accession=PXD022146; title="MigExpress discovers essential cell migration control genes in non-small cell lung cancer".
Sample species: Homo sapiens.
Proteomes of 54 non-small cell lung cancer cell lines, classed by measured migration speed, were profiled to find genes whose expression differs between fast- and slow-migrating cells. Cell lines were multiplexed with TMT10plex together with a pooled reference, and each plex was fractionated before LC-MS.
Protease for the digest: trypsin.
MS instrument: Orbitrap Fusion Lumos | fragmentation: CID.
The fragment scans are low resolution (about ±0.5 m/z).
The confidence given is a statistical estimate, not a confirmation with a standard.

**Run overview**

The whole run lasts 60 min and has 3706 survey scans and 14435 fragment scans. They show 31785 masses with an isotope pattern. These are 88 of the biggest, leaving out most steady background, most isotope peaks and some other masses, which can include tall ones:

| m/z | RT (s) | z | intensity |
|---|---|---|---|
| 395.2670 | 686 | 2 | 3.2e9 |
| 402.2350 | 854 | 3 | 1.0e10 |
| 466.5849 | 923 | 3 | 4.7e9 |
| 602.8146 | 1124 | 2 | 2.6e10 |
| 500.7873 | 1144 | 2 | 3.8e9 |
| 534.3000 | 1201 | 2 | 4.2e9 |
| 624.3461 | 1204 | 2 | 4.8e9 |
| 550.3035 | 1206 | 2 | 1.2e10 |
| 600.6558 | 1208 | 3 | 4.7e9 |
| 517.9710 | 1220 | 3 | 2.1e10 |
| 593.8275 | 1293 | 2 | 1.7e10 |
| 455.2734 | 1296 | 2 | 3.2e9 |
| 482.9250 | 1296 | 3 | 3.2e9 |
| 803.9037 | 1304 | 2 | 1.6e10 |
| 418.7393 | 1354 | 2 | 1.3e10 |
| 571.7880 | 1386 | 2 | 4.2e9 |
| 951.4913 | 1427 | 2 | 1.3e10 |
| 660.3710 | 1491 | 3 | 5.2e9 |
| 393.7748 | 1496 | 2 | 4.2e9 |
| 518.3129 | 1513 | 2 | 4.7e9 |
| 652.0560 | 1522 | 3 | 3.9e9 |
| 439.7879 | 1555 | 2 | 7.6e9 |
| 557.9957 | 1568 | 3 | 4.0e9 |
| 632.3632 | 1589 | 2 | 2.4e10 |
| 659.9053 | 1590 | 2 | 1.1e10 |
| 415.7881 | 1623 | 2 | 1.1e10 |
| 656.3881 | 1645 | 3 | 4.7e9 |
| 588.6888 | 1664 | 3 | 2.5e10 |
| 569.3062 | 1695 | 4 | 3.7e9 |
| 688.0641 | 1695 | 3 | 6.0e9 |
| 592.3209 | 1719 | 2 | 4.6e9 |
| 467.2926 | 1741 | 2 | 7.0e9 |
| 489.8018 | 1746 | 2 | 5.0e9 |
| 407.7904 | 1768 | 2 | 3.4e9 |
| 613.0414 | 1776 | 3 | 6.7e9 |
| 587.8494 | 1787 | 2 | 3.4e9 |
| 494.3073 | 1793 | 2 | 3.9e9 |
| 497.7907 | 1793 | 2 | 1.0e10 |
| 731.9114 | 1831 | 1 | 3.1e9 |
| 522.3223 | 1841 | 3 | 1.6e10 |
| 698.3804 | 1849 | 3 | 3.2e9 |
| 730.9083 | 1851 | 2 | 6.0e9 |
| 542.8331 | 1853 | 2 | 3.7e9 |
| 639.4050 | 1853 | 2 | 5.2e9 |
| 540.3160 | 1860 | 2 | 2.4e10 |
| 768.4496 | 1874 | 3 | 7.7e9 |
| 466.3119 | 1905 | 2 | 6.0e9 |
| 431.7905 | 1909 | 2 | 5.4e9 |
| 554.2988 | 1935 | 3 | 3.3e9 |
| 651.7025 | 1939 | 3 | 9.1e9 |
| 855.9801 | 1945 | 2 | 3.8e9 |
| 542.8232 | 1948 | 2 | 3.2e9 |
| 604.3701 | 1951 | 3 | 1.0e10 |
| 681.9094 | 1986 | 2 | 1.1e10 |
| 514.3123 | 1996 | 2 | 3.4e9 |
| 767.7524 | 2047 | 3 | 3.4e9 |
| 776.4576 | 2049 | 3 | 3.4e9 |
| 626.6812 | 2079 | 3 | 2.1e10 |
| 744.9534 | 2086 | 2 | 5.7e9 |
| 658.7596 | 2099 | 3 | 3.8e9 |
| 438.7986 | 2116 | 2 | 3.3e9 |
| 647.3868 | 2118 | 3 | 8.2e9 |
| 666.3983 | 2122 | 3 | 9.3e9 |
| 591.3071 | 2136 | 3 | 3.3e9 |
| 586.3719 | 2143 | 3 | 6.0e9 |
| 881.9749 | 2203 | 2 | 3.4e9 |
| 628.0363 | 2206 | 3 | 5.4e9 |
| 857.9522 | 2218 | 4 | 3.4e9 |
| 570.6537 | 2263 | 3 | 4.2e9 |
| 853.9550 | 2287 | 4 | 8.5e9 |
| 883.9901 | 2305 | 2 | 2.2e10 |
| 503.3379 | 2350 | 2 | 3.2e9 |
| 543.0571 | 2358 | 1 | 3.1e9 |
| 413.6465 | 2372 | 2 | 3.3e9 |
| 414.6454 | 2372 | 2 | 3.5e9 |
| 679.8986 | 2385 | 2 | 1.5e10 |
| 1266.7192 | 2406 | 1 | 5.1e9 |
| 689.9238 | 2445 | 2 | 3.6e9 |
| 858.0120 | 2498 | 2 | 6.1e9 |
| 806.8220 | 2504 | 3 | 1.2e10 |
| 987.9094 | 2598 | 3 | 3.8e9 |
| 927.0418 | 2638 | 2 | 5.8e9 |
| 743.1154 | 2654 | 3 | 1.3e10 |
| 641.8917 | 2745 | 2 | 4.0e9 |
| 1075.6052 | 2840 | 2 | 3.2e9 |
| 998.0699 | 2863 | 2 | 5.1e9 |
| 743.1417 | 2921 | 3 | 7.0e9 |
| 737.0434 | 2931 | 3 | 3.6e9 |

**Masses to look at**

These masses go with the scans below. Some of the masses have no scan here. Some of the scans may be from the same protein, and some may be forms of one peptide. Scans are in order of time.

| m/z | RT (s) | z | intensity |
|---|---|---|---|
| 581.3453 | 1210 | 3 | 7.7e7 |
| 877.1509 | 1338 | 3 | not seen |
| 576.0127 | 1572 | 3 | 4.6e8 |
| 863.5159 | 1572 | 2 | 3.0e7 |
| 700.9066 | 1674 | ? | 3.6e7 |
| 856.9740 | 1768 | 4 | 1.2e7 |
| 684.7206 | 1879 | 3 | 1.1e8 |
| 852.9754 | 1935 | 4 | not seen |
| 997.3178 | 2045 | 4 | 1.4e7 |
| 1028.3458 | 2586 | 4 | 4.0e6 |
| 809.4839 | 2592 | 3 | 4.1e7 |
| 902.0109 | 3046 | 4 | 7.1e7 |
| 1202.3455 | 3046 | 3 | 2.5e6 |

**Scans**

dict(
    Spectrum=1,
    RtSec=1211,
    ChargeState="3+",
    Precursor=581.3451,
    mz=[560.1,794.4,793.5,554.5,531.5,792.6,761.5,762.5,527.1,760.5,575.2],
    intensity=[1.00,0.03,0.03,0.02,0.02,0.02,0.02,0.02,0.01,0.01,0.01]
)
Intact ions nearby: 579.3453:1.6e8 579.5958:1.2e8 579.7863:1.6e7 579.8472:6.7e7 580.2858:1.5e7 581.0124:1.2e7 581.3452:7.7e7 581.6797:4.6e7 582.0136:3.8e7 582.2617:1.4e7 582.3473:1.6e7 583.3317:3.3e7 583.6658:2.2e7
Fragment ions: 554.5 [y5++]
Candidate peptides: {"(+229.16)-EM(+15.99)EQFVK(+229.16)K(+229.16)": "toss-up"}
From: Testin (TES, Q9UGI8), if the peptide is right

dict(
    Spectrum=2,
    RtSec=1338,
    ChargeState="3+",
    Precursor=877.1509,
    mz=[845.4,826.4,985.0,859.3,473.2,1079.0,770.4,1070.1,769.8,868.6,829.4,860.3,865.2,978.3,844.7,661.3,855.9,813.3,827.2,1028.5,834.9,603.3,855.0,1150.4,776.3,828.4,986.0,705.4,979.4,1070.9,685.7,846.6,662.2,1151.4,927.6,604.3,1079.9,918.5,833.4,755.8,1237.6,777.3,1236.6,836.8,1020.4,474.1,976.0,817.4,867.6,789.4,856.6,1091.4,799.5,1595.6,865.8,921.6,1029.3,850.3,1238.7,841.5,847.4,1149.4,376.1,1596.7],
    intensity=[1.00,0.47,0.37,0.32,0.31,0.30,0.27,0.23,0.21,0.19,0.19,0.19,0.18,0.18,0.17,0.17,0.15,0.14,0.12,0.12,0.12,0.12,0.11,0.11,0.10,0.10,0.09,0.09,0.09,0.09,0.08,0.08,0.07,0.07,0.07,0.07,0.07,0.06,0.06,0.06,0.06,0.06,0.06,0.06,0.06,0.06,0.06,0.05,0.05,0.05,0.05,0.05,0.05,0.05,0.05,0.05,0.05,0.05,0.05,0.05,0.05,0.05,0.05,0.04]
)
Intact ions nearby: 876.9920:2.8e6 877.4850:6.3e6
Fragment ions: 376.1 [y1 +K(+229.16)]; 473.2 [y2 +P]; 661.3 [y4 +ST]; 776.3 [y5 +D]; 978.3 [y7 +TT]; 1091.4 [y8 +L]; 1020.4 [b5]; 705.4 [b9++]; 770.4 [b10++ +E]; 826.4 [b11++ +L]; 985.0 [b14++ +TTD]; 1028.5 [b15++ +S]; 1079.0 [b16++ +T]; 859.3 [y6-H2O]; 817.4 [b11-H2O++]; 918.5 [b13-H2O++]; 976.0 [b14-H2O++]; 1070.1 [b16-H2O++]; 829.4 [a4]; 474.1 [y2 13C]; 662.2 [y4 13C]; 777.3 [y5 13C]; 860.3 [y6-H2O 13C]; 979.4 [y7 13C]
Candidate peptides: {"(+229.16)-NK(+229.16)GVYSSTNELTTDSTPK(+229.16)": "near certain"}
From: NEDD4-binding protein 1 (N4BP1, O75113)

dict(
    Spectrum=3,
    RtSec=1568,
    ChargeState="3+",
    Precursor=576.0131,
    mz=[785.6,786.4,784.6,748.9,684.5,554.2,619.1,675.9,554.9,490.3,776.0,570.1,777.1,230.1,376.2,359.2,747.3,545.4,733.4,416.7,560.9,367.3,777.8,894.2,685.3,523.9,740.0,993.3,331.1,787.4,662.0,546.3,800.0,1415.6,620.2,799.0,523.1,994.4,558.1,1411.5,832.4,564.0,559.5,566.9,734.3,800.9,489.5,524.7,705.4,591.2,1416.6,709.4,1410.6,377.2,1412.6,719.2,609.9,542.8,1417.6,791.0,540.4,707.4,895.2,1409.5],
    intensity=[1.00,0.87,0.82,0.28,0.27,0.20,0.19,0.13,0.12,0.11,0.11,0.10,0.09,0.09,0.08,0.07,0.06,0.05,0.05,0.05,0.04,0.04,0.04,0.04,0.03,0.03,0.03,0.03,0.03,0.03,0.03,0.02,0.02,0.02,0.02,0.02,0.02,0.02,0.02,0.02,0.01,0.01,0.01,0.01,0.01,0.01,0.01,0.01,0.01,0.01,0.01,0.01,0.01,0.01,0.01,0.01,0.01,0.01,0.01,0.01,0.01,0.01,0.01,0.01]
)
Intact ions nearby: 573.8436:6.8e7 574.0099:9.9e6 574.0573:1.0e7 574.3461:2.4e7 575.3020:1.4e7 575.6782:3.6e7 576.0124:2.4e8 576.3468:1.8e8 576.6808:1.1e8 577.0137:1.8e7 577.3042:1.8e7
Fragment ions: 376.2 [y1 +K(+229.16)]; 733.4 [y2 +K(+229.16)]; 367.3 [y2++]; 416.7 [y3++ +V]; 554.2 [y5++ +QF]; 684.5 [y7++ +ME]; 359.2 [b1 +(+229.16)-E]; 747.3 [b4 +MEQ]; 894.2 [b5 +F]; 993.3 [b6 +V]; 675.9 [b7++ +K(+229.16)]; 545.4 [y5-H2O++]; 331.1 [a1]; 490.3 [y4++ or b2]; 619.1 [b3 or y6++]; 570.1 [precursor-H2O+++]; 377.2 [y1 13C]; 734.3 [y2 13C]; 895.2 [b5 13C]; 994.4 [b6 13C]
Candidate peptides: {"(+229.16)-EMEQFVK(+229.16)K(+229.16)": "near certain"}
From: Testin (TES, Q9UGI8)

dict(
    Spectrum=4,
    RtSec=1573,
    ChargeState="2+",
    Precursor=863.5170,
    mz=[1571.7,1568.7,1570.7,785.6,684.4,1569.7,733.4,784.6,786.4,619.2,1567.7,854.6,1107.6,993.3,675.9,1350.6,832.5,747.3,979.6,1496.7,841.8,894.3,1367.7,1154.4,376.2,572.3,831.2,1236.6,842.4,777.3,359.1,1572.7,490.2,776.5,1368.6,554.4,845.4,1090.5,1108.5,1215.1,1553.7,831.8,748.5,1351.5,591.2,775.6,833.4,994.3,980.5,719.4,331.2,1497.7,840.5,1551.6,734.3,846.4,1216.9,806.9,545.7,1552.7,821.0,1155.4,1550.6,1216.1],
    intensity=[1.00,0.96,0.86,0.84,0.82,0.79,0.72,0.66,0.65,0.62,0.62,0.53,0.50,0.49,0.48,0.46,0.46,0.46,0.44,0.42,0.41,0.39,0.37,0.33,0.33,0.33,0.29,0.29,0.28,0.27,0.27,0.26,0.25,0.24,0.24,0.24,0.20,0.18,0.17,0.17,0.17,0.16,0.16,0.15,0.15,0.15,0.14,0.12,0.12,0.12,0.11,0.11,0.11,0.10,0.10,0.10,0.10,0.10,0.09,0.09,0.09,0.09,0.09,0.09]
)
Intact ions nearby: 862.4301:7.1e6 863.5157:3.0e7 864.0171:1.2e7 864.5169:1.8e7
The same neutral mass as scan 3, at another charge and at about the same time. The peaks in common include that scan's b4, b5, b6, b7++, y1, y2, y5++ and y7++.
Fragment ions: 376.2 [y1 +K(+229.16)]; 733.4 [y2 +K(+229.16)]; 832.5 [y3 +V]; 979.6 [y4 +F]; 1107.6 [y5 +Q]; 554.4 [y5++]; 1236.6 [y6 +E]; 1367.7 [y7 +M]; 684.4 [y7++]; 359.1 [b1 +(+229.16)-E]; 619.2 [b3 +ME]; 747.3 [b4 +Q]; 894.3 [b5 +F]; 993.3 [b6 +V]; 1350.6 [b7 +K(+229.16)]; 675.9 [b7++]; 1090.5 [y5-NH3]; 331.2 [a1]; 591.2 [a3]; 490.2 [b2 or y4++]; 854.6 [precursor-H2O++]; 734.3 [y2 13C]; 833.4 [y3 13C]; 980.5 [y4 13C]; 994.3 [b6 13C]; 1108.5 [y5 13C]; 1351.5 [b7 13C]; 1368.6 [y7 13C]
Candidate peptides: {"(+229.16)-EMEQFVK(+229.16)K(+229.16)": "near certain"}
From: Testin (TES, Q9UGI8)

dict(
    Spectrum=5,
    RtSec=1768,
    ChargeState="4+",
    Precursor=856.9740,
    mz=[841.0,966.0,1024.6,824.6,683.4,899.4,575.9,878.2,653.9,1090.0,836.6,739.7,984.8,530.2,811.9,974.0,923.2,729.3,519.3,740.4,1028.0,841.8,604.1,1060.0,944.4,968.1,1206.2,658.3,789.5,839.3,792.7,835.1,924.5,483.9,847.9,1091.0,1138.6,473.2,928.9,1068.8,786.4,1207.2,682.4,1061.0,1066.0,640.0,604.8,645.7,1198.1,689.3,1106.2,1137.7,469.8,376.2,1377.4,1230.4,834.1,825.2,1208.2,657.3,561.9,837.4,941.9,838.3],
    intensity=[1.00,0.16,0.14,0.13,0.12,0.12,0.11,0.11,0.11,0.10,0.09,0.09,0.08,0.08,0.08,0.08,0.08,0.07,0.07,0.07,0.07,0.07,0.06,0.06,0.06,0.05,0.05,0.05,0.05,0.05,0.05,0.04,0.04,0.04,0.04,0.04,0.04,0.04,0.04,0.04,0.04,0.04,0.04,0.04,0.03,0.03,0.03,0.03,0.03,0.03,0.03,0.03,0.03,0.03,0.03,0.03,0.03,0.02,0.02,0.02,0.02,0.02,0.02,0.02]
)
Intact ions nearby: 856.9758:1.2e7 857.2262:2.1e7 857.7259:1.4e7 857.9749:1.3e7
Fragment ions: 376.2 [y1 +K(+229.16)]; 473.2 [y2 +P]; 530.2 [y3 +G]; 658.3 [y4 +Q]; 729.3 [y5 +A]; 924.5 [y12++]; 974.0 [y13++ +V]; 1060.0 [y15++ +GD]; 1230.4 [y19++]; 575.9 [b6++]; 653.9 [b8++ +GV]; 739.7 [b10++ +GD]; 789.5 [b11++ +V]; 968.1 [b12++ +K(+229.16)]; 1024.6 [b13++ +L]; 683.4 [b13+++]; 899.4 [b18+++]; 984.8 [b21+++ +AQG]
Candidate peptides: {"(+229.16)-YK(+229.16)SEALGVGDVK(+229.16)LPC(+57.02)EM(+15.99)DAQGPK(+229.16)": "near certain"}
From: Testin (TES, Q9UGI8)

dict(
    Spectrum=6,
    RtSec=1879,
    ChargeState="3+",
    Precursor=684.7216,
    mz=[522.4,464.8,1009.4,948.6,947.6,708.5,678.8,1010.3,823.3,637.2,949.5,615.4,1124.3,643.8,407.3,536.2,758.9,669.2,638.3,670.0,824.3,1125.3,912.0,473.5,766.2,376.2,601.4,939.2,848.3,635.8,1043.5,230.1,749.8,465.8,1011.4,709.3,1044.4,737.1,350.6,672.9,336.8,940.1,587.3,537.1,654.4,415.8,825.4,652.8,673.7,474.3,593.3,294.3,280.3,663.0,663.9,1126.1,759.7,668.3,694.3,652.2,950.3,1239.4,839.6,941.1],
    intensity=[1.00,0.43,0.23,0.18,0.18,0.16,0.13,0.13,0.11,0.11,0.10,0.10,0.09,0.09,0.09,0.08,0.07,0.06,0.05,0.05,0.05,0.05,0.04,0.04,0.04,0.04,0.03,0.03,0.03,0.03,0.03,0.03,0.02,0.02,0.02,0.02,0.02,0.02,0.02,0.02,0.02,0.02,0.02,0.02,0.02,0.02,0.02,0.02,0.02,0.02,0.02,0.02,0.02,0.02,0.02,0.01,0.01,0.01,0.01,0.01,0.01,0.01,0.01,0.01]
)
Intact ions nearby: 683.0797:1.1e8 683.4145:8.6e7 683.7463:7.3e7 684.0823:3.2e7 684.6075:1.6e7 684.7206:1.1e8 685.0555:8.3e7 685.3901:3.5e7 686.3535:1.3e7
Fragment ions: 376.2 [y1 +K(+229.16)]; 536.2 [y2 +C(+57.02)]; 637.2 [y3 +T]; 766.2 [y4 +E]; 823.3 [y5 +G]; 1009.4 [y6 +W]; 1124.3 [y7 +D]; 1239.4 [y8 +D]; 350.6 [b2++ +(+229.16)-K(+229.16)I]; 407.3 [b3++ +L]; 464.8 [b4++ +D]; 1043.5 [b5 +D]; 522.4 [b5++]; 615.4 [b6++ +W]; 643.8 [b7++ +G]; 708.5 [b8++ +E]; 758.9 [b9++ +T]; 749.8 [b9-H2O++]; 678.8 [precursor-H2O+++]; 537.1 [y2 13C]; 638.3 [y3 13C]; 824.3 [y5 13C]; 1010.3 [y6 13C]; 1044.4 [b5 13C]; 1125.3 [y7 13C]
Candidate peptides: {"(+229.16)-K(+229.16)ILDDWGETC(+57.02)K(+229.16)": "near certain"}
From: Mesencephalic astrocyte-derived neurotrophic factor (MANF, P55145)

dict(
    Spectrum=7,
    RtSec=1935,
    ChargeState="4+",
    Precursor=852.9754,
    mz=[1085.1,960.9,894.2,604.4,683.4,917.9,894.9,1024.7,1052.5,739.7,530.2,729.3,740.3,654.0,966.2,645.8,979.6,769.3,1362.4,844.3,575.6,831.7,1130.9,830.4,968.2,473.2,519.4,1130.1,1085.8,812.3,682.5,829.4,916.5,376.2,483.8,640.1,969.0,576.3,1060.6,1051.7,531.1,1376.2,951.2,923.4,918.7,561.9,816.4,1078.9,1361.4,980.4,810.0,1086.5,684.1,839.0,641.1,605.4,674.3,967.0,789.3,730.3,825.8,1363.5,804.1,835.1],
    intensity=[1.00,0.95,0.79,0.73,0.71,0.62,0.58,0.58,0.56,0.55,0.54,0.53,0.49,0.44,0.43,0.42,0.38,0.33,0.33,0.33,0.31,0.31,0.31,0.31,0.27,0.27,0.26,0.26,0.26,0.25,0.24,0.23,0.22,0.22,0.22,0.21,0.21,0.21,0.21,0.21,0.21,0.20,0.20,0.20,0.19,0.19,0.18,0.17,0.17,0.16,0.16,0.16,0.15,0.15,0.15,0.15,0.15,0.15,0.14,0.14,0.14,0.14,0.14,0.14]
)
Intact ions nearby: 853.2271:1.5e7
Against scan 5, this peptide measures about 15.99 Da lighter. Recurring here: scan 5's b11++, b12++, b13++, b13+++, y1, y2, y3 and y5. Shifted by that mass, divided by the ion's charge: that scan's b18+++ to 894.2, b21+++ to 979.6, y12++ to 916.5, y13++ to 966.2, y15++ to 1052.5.
Fragment ions: 376.2 [y1 +K(+229.16)]; 473.2 [y2 +P]; 530.2 [y3 +G]; 729.3 [y5 +AQ]; 844.3 [y6 +D]; 1361.4 [y10]; 916.5 [y12++ +K(+229.16)L]; 966.2 [y13++ +V]; 1052.5 [y15++ +GD]; 1130.1 [y17++ +GV]; 483.8 [b4++]; 519.4 [b5++ +A]; 575.6 [b6++ +L]; 604.4 [b7++ +G]; 654.0 [b8++ +V]; 682.5 [b9++ +G]; 789.3 [b11++ +DV]; 968.2 [b12++ +K(+229.16)]; 645.8 [b12+++]; 1024.7 [b13++ +L]; 683.4 [b13+++]; 769.3 [b15+++ +PC(+57.02)]; 812.3 [b16+++ +E]; 894.2 [b18+++ +MD]; 1376.2 [b19++ +A]; 917.9 [b19+++]; 979.6 [b21+++ +QG]; 1086.5 [y8-H2O]; 531.1 [y3 13C]; 730.3 [y5 13C]
Candidate peptides: {"(+229.16)-YK(+229.16)SEALGVGDVK(+229.16)LPC(+57.02)EMDAQGPK(+229.16)": "near certain"}
From: Testin (TES, Q9UGI8)

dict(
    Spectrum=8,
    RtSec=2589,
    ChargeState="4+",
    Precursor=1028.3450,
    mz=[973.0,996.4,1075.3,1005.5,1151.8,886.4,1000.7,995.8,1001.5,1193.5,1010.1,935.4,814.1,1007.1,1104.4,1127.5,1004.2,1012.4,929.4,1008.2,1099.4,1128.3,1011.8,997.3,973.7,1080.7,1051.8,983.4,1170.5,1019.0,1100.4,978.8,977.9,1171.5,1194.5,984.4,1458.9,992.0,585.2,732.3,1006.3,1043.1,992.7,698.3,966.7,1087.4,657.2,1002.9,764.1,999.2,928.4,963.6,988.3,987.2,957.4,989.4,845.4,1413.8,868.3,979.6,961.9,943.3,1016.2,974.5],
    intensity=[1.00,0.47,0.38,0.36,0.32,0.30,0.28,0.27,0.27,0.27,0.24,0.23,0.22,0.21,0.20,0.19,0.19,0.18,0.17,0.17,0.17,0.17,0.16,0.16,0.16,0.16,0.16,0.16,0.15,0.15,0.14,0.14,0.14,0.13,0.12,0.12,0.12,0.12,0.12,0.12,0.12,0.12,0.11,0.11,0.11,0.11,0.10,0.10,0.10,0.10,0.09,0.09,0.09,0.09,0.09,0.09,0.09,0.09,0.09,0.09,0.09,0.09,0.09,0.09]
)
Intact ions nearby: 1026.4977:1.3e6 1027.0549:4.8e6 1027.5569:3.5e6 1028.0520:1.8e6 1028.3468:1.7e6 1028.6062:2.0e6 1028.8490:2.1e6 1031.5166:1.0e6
Fragment ions: no ion series assigned
Candidate peptides: unidentified

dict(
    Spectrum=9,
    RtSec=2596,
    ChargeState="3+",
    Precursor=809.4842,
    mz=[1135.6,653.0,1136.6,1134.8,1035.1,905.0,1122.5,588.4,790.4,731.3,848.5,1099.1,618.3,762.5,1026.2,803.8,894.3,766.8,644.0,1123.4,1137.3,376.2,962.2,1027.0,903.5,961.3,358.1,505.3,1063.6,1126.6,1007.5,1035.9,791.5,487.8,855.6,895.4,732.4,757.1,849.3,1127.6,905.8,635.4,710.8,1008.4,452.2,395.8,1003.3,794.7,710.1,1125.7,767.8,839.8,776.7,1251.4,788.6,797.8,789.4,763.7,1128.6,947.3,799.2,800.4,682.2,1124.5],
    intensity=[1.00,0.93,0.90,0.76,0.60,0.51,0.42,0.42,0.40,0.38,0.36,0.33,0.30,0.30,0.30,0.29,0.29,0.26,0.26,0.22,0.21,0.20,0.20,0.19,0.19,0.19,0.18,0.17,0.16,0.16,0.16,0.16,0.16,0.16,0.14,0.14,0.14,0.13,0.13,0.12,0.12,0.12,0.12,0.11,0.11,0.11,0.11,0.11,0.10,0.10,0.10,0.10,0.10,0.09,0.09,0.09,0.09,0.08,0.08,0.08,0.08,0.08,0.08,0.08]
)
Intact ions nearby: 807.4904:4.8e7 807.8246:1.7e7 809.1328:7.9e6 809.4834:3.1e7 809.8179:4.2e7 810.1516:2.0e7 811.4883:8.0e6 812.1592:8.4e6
Fragment ions: 376.2 [y1 +K(+229.16)]; 790.4 [y3 +GK(+229.16)]; 395.8 [y3++]; 903.5 [y4 +L]; 452.2 [y4++]; 487.8 [y5++ +A]; 588.4 [y7++ +SN]; 653.0 [y8++ +E]; 710.8 [y9++ +D]; 766.8 [y10++ +L]; 848.5 [y11++ +Y]; 905.0 [y12++ +L]; 1035.1 [y14++ +FL]; 358.1 [b1 +(+229.16)-Q]; 505.3 [b2 +F]; 618.3 [b3 +L]; 731.3 [b4 +L]; 894.3 [b5 +Y]; 1007.5 [b6 +L]; 1122.5 [b7 +D]; 762.5 [b11++]; 1026.2 [b14++ or y14-H2O++]; 732.4 [b4 13C]; 791.5 [y3 13C]; 895.4 [b5 13C]; 1008.4 [b6 13C]; 1123.4 [b7 13C]
Candidate peptides: {"(+229.16)-QFLLYLDESNALGK(+229.16)K(+229.16)": "near certain"}
From: General transcription factor IIH subunit 5 (GTF2H5, Q6ZYL4)

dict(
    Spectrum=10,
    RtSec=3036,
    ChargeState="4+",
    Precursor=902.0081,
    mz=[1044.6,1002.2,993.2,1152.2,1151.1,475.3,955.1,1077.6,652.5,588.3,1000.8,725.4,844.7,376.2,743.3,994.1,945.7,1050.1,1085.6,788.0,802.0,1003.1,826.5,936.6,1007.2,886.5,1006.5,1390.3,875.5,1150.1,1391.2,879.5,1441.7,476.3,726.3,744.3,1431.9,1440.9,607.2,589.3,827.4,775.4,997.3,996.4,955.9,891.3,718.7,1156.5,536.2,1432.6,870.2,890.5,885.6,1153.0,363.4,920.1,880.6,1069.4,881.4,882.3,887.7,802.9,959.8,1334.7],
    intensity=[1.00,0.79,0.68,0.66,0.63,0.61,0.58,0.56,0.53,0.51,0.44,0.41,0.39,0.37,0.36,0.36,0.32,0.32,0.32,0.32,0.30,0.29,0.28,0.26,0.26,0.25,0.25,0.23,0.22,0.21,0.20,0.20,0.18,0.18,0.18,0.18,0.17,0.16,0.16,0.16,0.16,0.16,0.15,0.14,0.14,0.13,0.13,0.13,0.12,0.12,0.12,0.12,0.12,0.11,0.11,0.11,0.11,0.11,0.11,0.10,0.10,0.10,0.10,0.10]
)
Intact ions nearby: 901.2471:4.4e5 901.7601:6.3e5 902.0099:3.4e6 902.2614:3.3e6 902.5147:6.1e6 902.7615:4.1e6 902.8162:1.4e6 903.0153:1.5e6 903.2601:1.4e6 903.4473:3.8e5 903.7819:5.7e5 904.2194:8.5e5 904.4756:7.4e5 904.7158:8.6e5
Fragment ions: 376.2 [y1 +K(+229.16)]; 475.3 [y2 +V]; 588.3 [y3 +L]; 725.4 [y4 +H]; 363.4 [y4++]; 826.5 [y5 +T]; 1156.5 [y8 +C(+57.02)GL]; 652.5 [y9++ +F]; 802.0 [y12++ +PSD]; 959.8 [y15++ +TTL]; 955.1 [y21+++]; 743.3 [b5]; 788.0 [b10++]; 844.7 [b11++ +L]; 945.7 [b13++ +TT]; 1002.2 [b14++ +L]; 1390.3 [b21++]; 1440.9 [b22++ +T]; 1077.6 [b25+++ +HLV]; 936.6 [b13-H2O++]; 993.2 [y22+++ or b14-H2O++]; 1431.9 [y21++ or b22-H2O++]; 476.3 [y2 13C]; 589.3 [y3 13C]; 726.3 [y4 13C]; 744.3 [b5 13C]; 827.4 [y5 13C]
Candidate peptides: {"(+229.16)-ATILDLSC(+57.02)NK(+229.16)LTTLPSDFC(+57.02)GLTHLVK(+229.16)": "near certain"}
From: Leucine-rich repeat-containing protein 59 (LRRC59, Q96AG4)

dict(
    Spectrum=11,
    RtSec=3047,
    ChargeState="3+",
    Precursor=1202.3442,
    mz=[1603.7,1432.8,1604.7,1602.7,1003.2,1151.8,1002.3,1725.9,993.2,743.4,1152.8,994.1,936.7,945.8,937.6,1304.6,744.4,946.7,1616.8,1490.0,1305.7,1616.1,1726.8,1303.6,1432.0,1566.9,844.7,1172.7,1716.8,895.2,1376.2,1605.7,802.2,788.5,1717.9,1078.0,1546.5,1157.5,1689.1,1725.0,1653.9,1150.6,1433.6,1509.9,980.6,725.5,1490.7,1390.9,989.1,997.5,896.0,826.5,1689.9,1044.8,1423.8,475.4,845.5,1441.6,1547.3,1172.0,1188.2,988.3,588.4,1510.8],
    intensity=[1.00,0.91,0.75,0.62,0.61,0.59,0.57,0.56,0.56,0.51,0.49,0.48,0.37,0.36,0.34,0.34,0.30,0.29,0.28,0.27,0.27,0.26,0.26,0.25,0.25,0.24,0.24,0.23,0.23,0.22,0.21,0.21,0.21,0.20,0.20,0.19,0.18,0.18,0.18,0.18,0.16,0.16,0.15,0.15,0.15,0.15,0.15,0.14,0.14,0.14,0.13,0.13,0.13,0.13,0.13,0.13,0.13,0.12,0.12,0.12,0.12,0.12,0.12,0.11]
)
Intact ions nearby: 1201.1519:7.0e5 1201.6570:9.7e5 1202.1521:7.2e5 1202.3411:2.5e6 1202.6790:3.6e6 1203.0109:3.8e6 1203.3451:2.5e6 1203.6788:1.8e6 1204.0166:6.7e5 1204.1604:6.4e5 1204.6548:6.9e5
The same neutral mass as scan 10, at another charge and at about the same time. The peaks in common include that scan's b11++, b13++, b14++, y2, y3, y4, y5 and y12++.
Fragment ions: 475.4 [y2 +VK(+229.16)]; 588.4 [y3 +L]; 725.5 [y4 +H]; 826.5 [y5 +T]; 1303.6 [y9]; 1602.7 [y12 +PSD]; 802.2 [y12++]; 743.4 [b5]; 844.7 [b11++]; 895.2 [b12++ +T]; 945.8 [b13++ +T]; 1002.3 [b14++ +L]; 1151.8 [b17++ +PSD]; 936.7 [b13-H2O++]; 993.2 [y22+++ or b14-H2O++]; 1432.0 [y21++ or b22-H2O++]; 744.4 [b5 13C]
Candidate peptides: {"(+229.16)-ATILDLSC(+57.02)NK(+229.16)LTTLPSDFC(+57.02)GLTHLVK(+229.16)": "very likely"}
From: Leucine-rich repeat-containing protein 59 (LRRC59, Q96AG4)

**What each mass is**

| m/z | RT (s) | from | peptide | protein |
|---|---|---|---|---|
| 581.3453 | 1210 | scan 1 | (+229.16)-EM(+15.99)EQFVK(+229.16)K(+229.16) (uncertain) | TES, if the peptide is right |
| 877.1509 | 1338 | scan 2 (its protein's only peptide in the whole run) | (+229.16)-NK(+229.16)GVYSSTNELTTDSTPK(+229.16) | N4BP1 (rests on one peptide) |
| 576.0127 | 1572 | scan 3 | (+229.16)-EMEQFVK(+229.16)K(+229.16) | TES |
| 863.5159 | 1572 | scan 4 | (+229.16)-EMEQFVK(+229.16)K(+229.16) | TES |
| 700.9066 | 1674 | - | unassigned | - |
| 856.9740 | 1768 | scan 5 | (+229.16)-YK(+229.16)SEALGVGDVK(+229.16)LPC(+57.02)EM(+15.99)DAQGPK(+229.16) | TES |
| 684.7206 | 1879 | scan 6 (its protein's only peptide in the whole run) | (+229.16)-K(+229.16)ILDDWGETC(+57.02)K(+229.16) | MANF (rests on one peptide) |
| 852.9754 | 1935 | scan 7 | (+229.16)-YK(+229.16)SEALGVGDVK(+229.16)LPC(+57.02)EMDAQGPK(+229.16) | TES |
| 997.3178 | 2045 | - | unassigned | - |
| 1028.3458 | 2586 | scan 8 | unassigned | - |
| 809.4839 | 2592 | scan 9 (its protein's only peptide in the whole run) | (+229.16)-QFLLYLDESNALGK(+229.16)K(+229.16) | GTF2H5 (rests on one peptide) |
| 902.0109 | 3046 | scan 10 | (+229.16)-ATILDLSC(+57.02)NK(+229.16)LTTLPSDFC(+57.02)GLTHLVK(+229.16) | LRRC59 |
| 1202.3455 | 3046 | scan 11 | (+229.16)-ATILDLSC(+57.02)NK(+229.16)LTTLPSDFC(+57.02)GLTHLVK(+229.16) | LRRC59 |

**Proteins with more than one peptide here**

- Scans 3, 4, 5 and 7: 2 peptides of Testin (TES, Q9UGI8). These scans cover residues 174-204 of its 421 residues. Scan 1 may belong here too.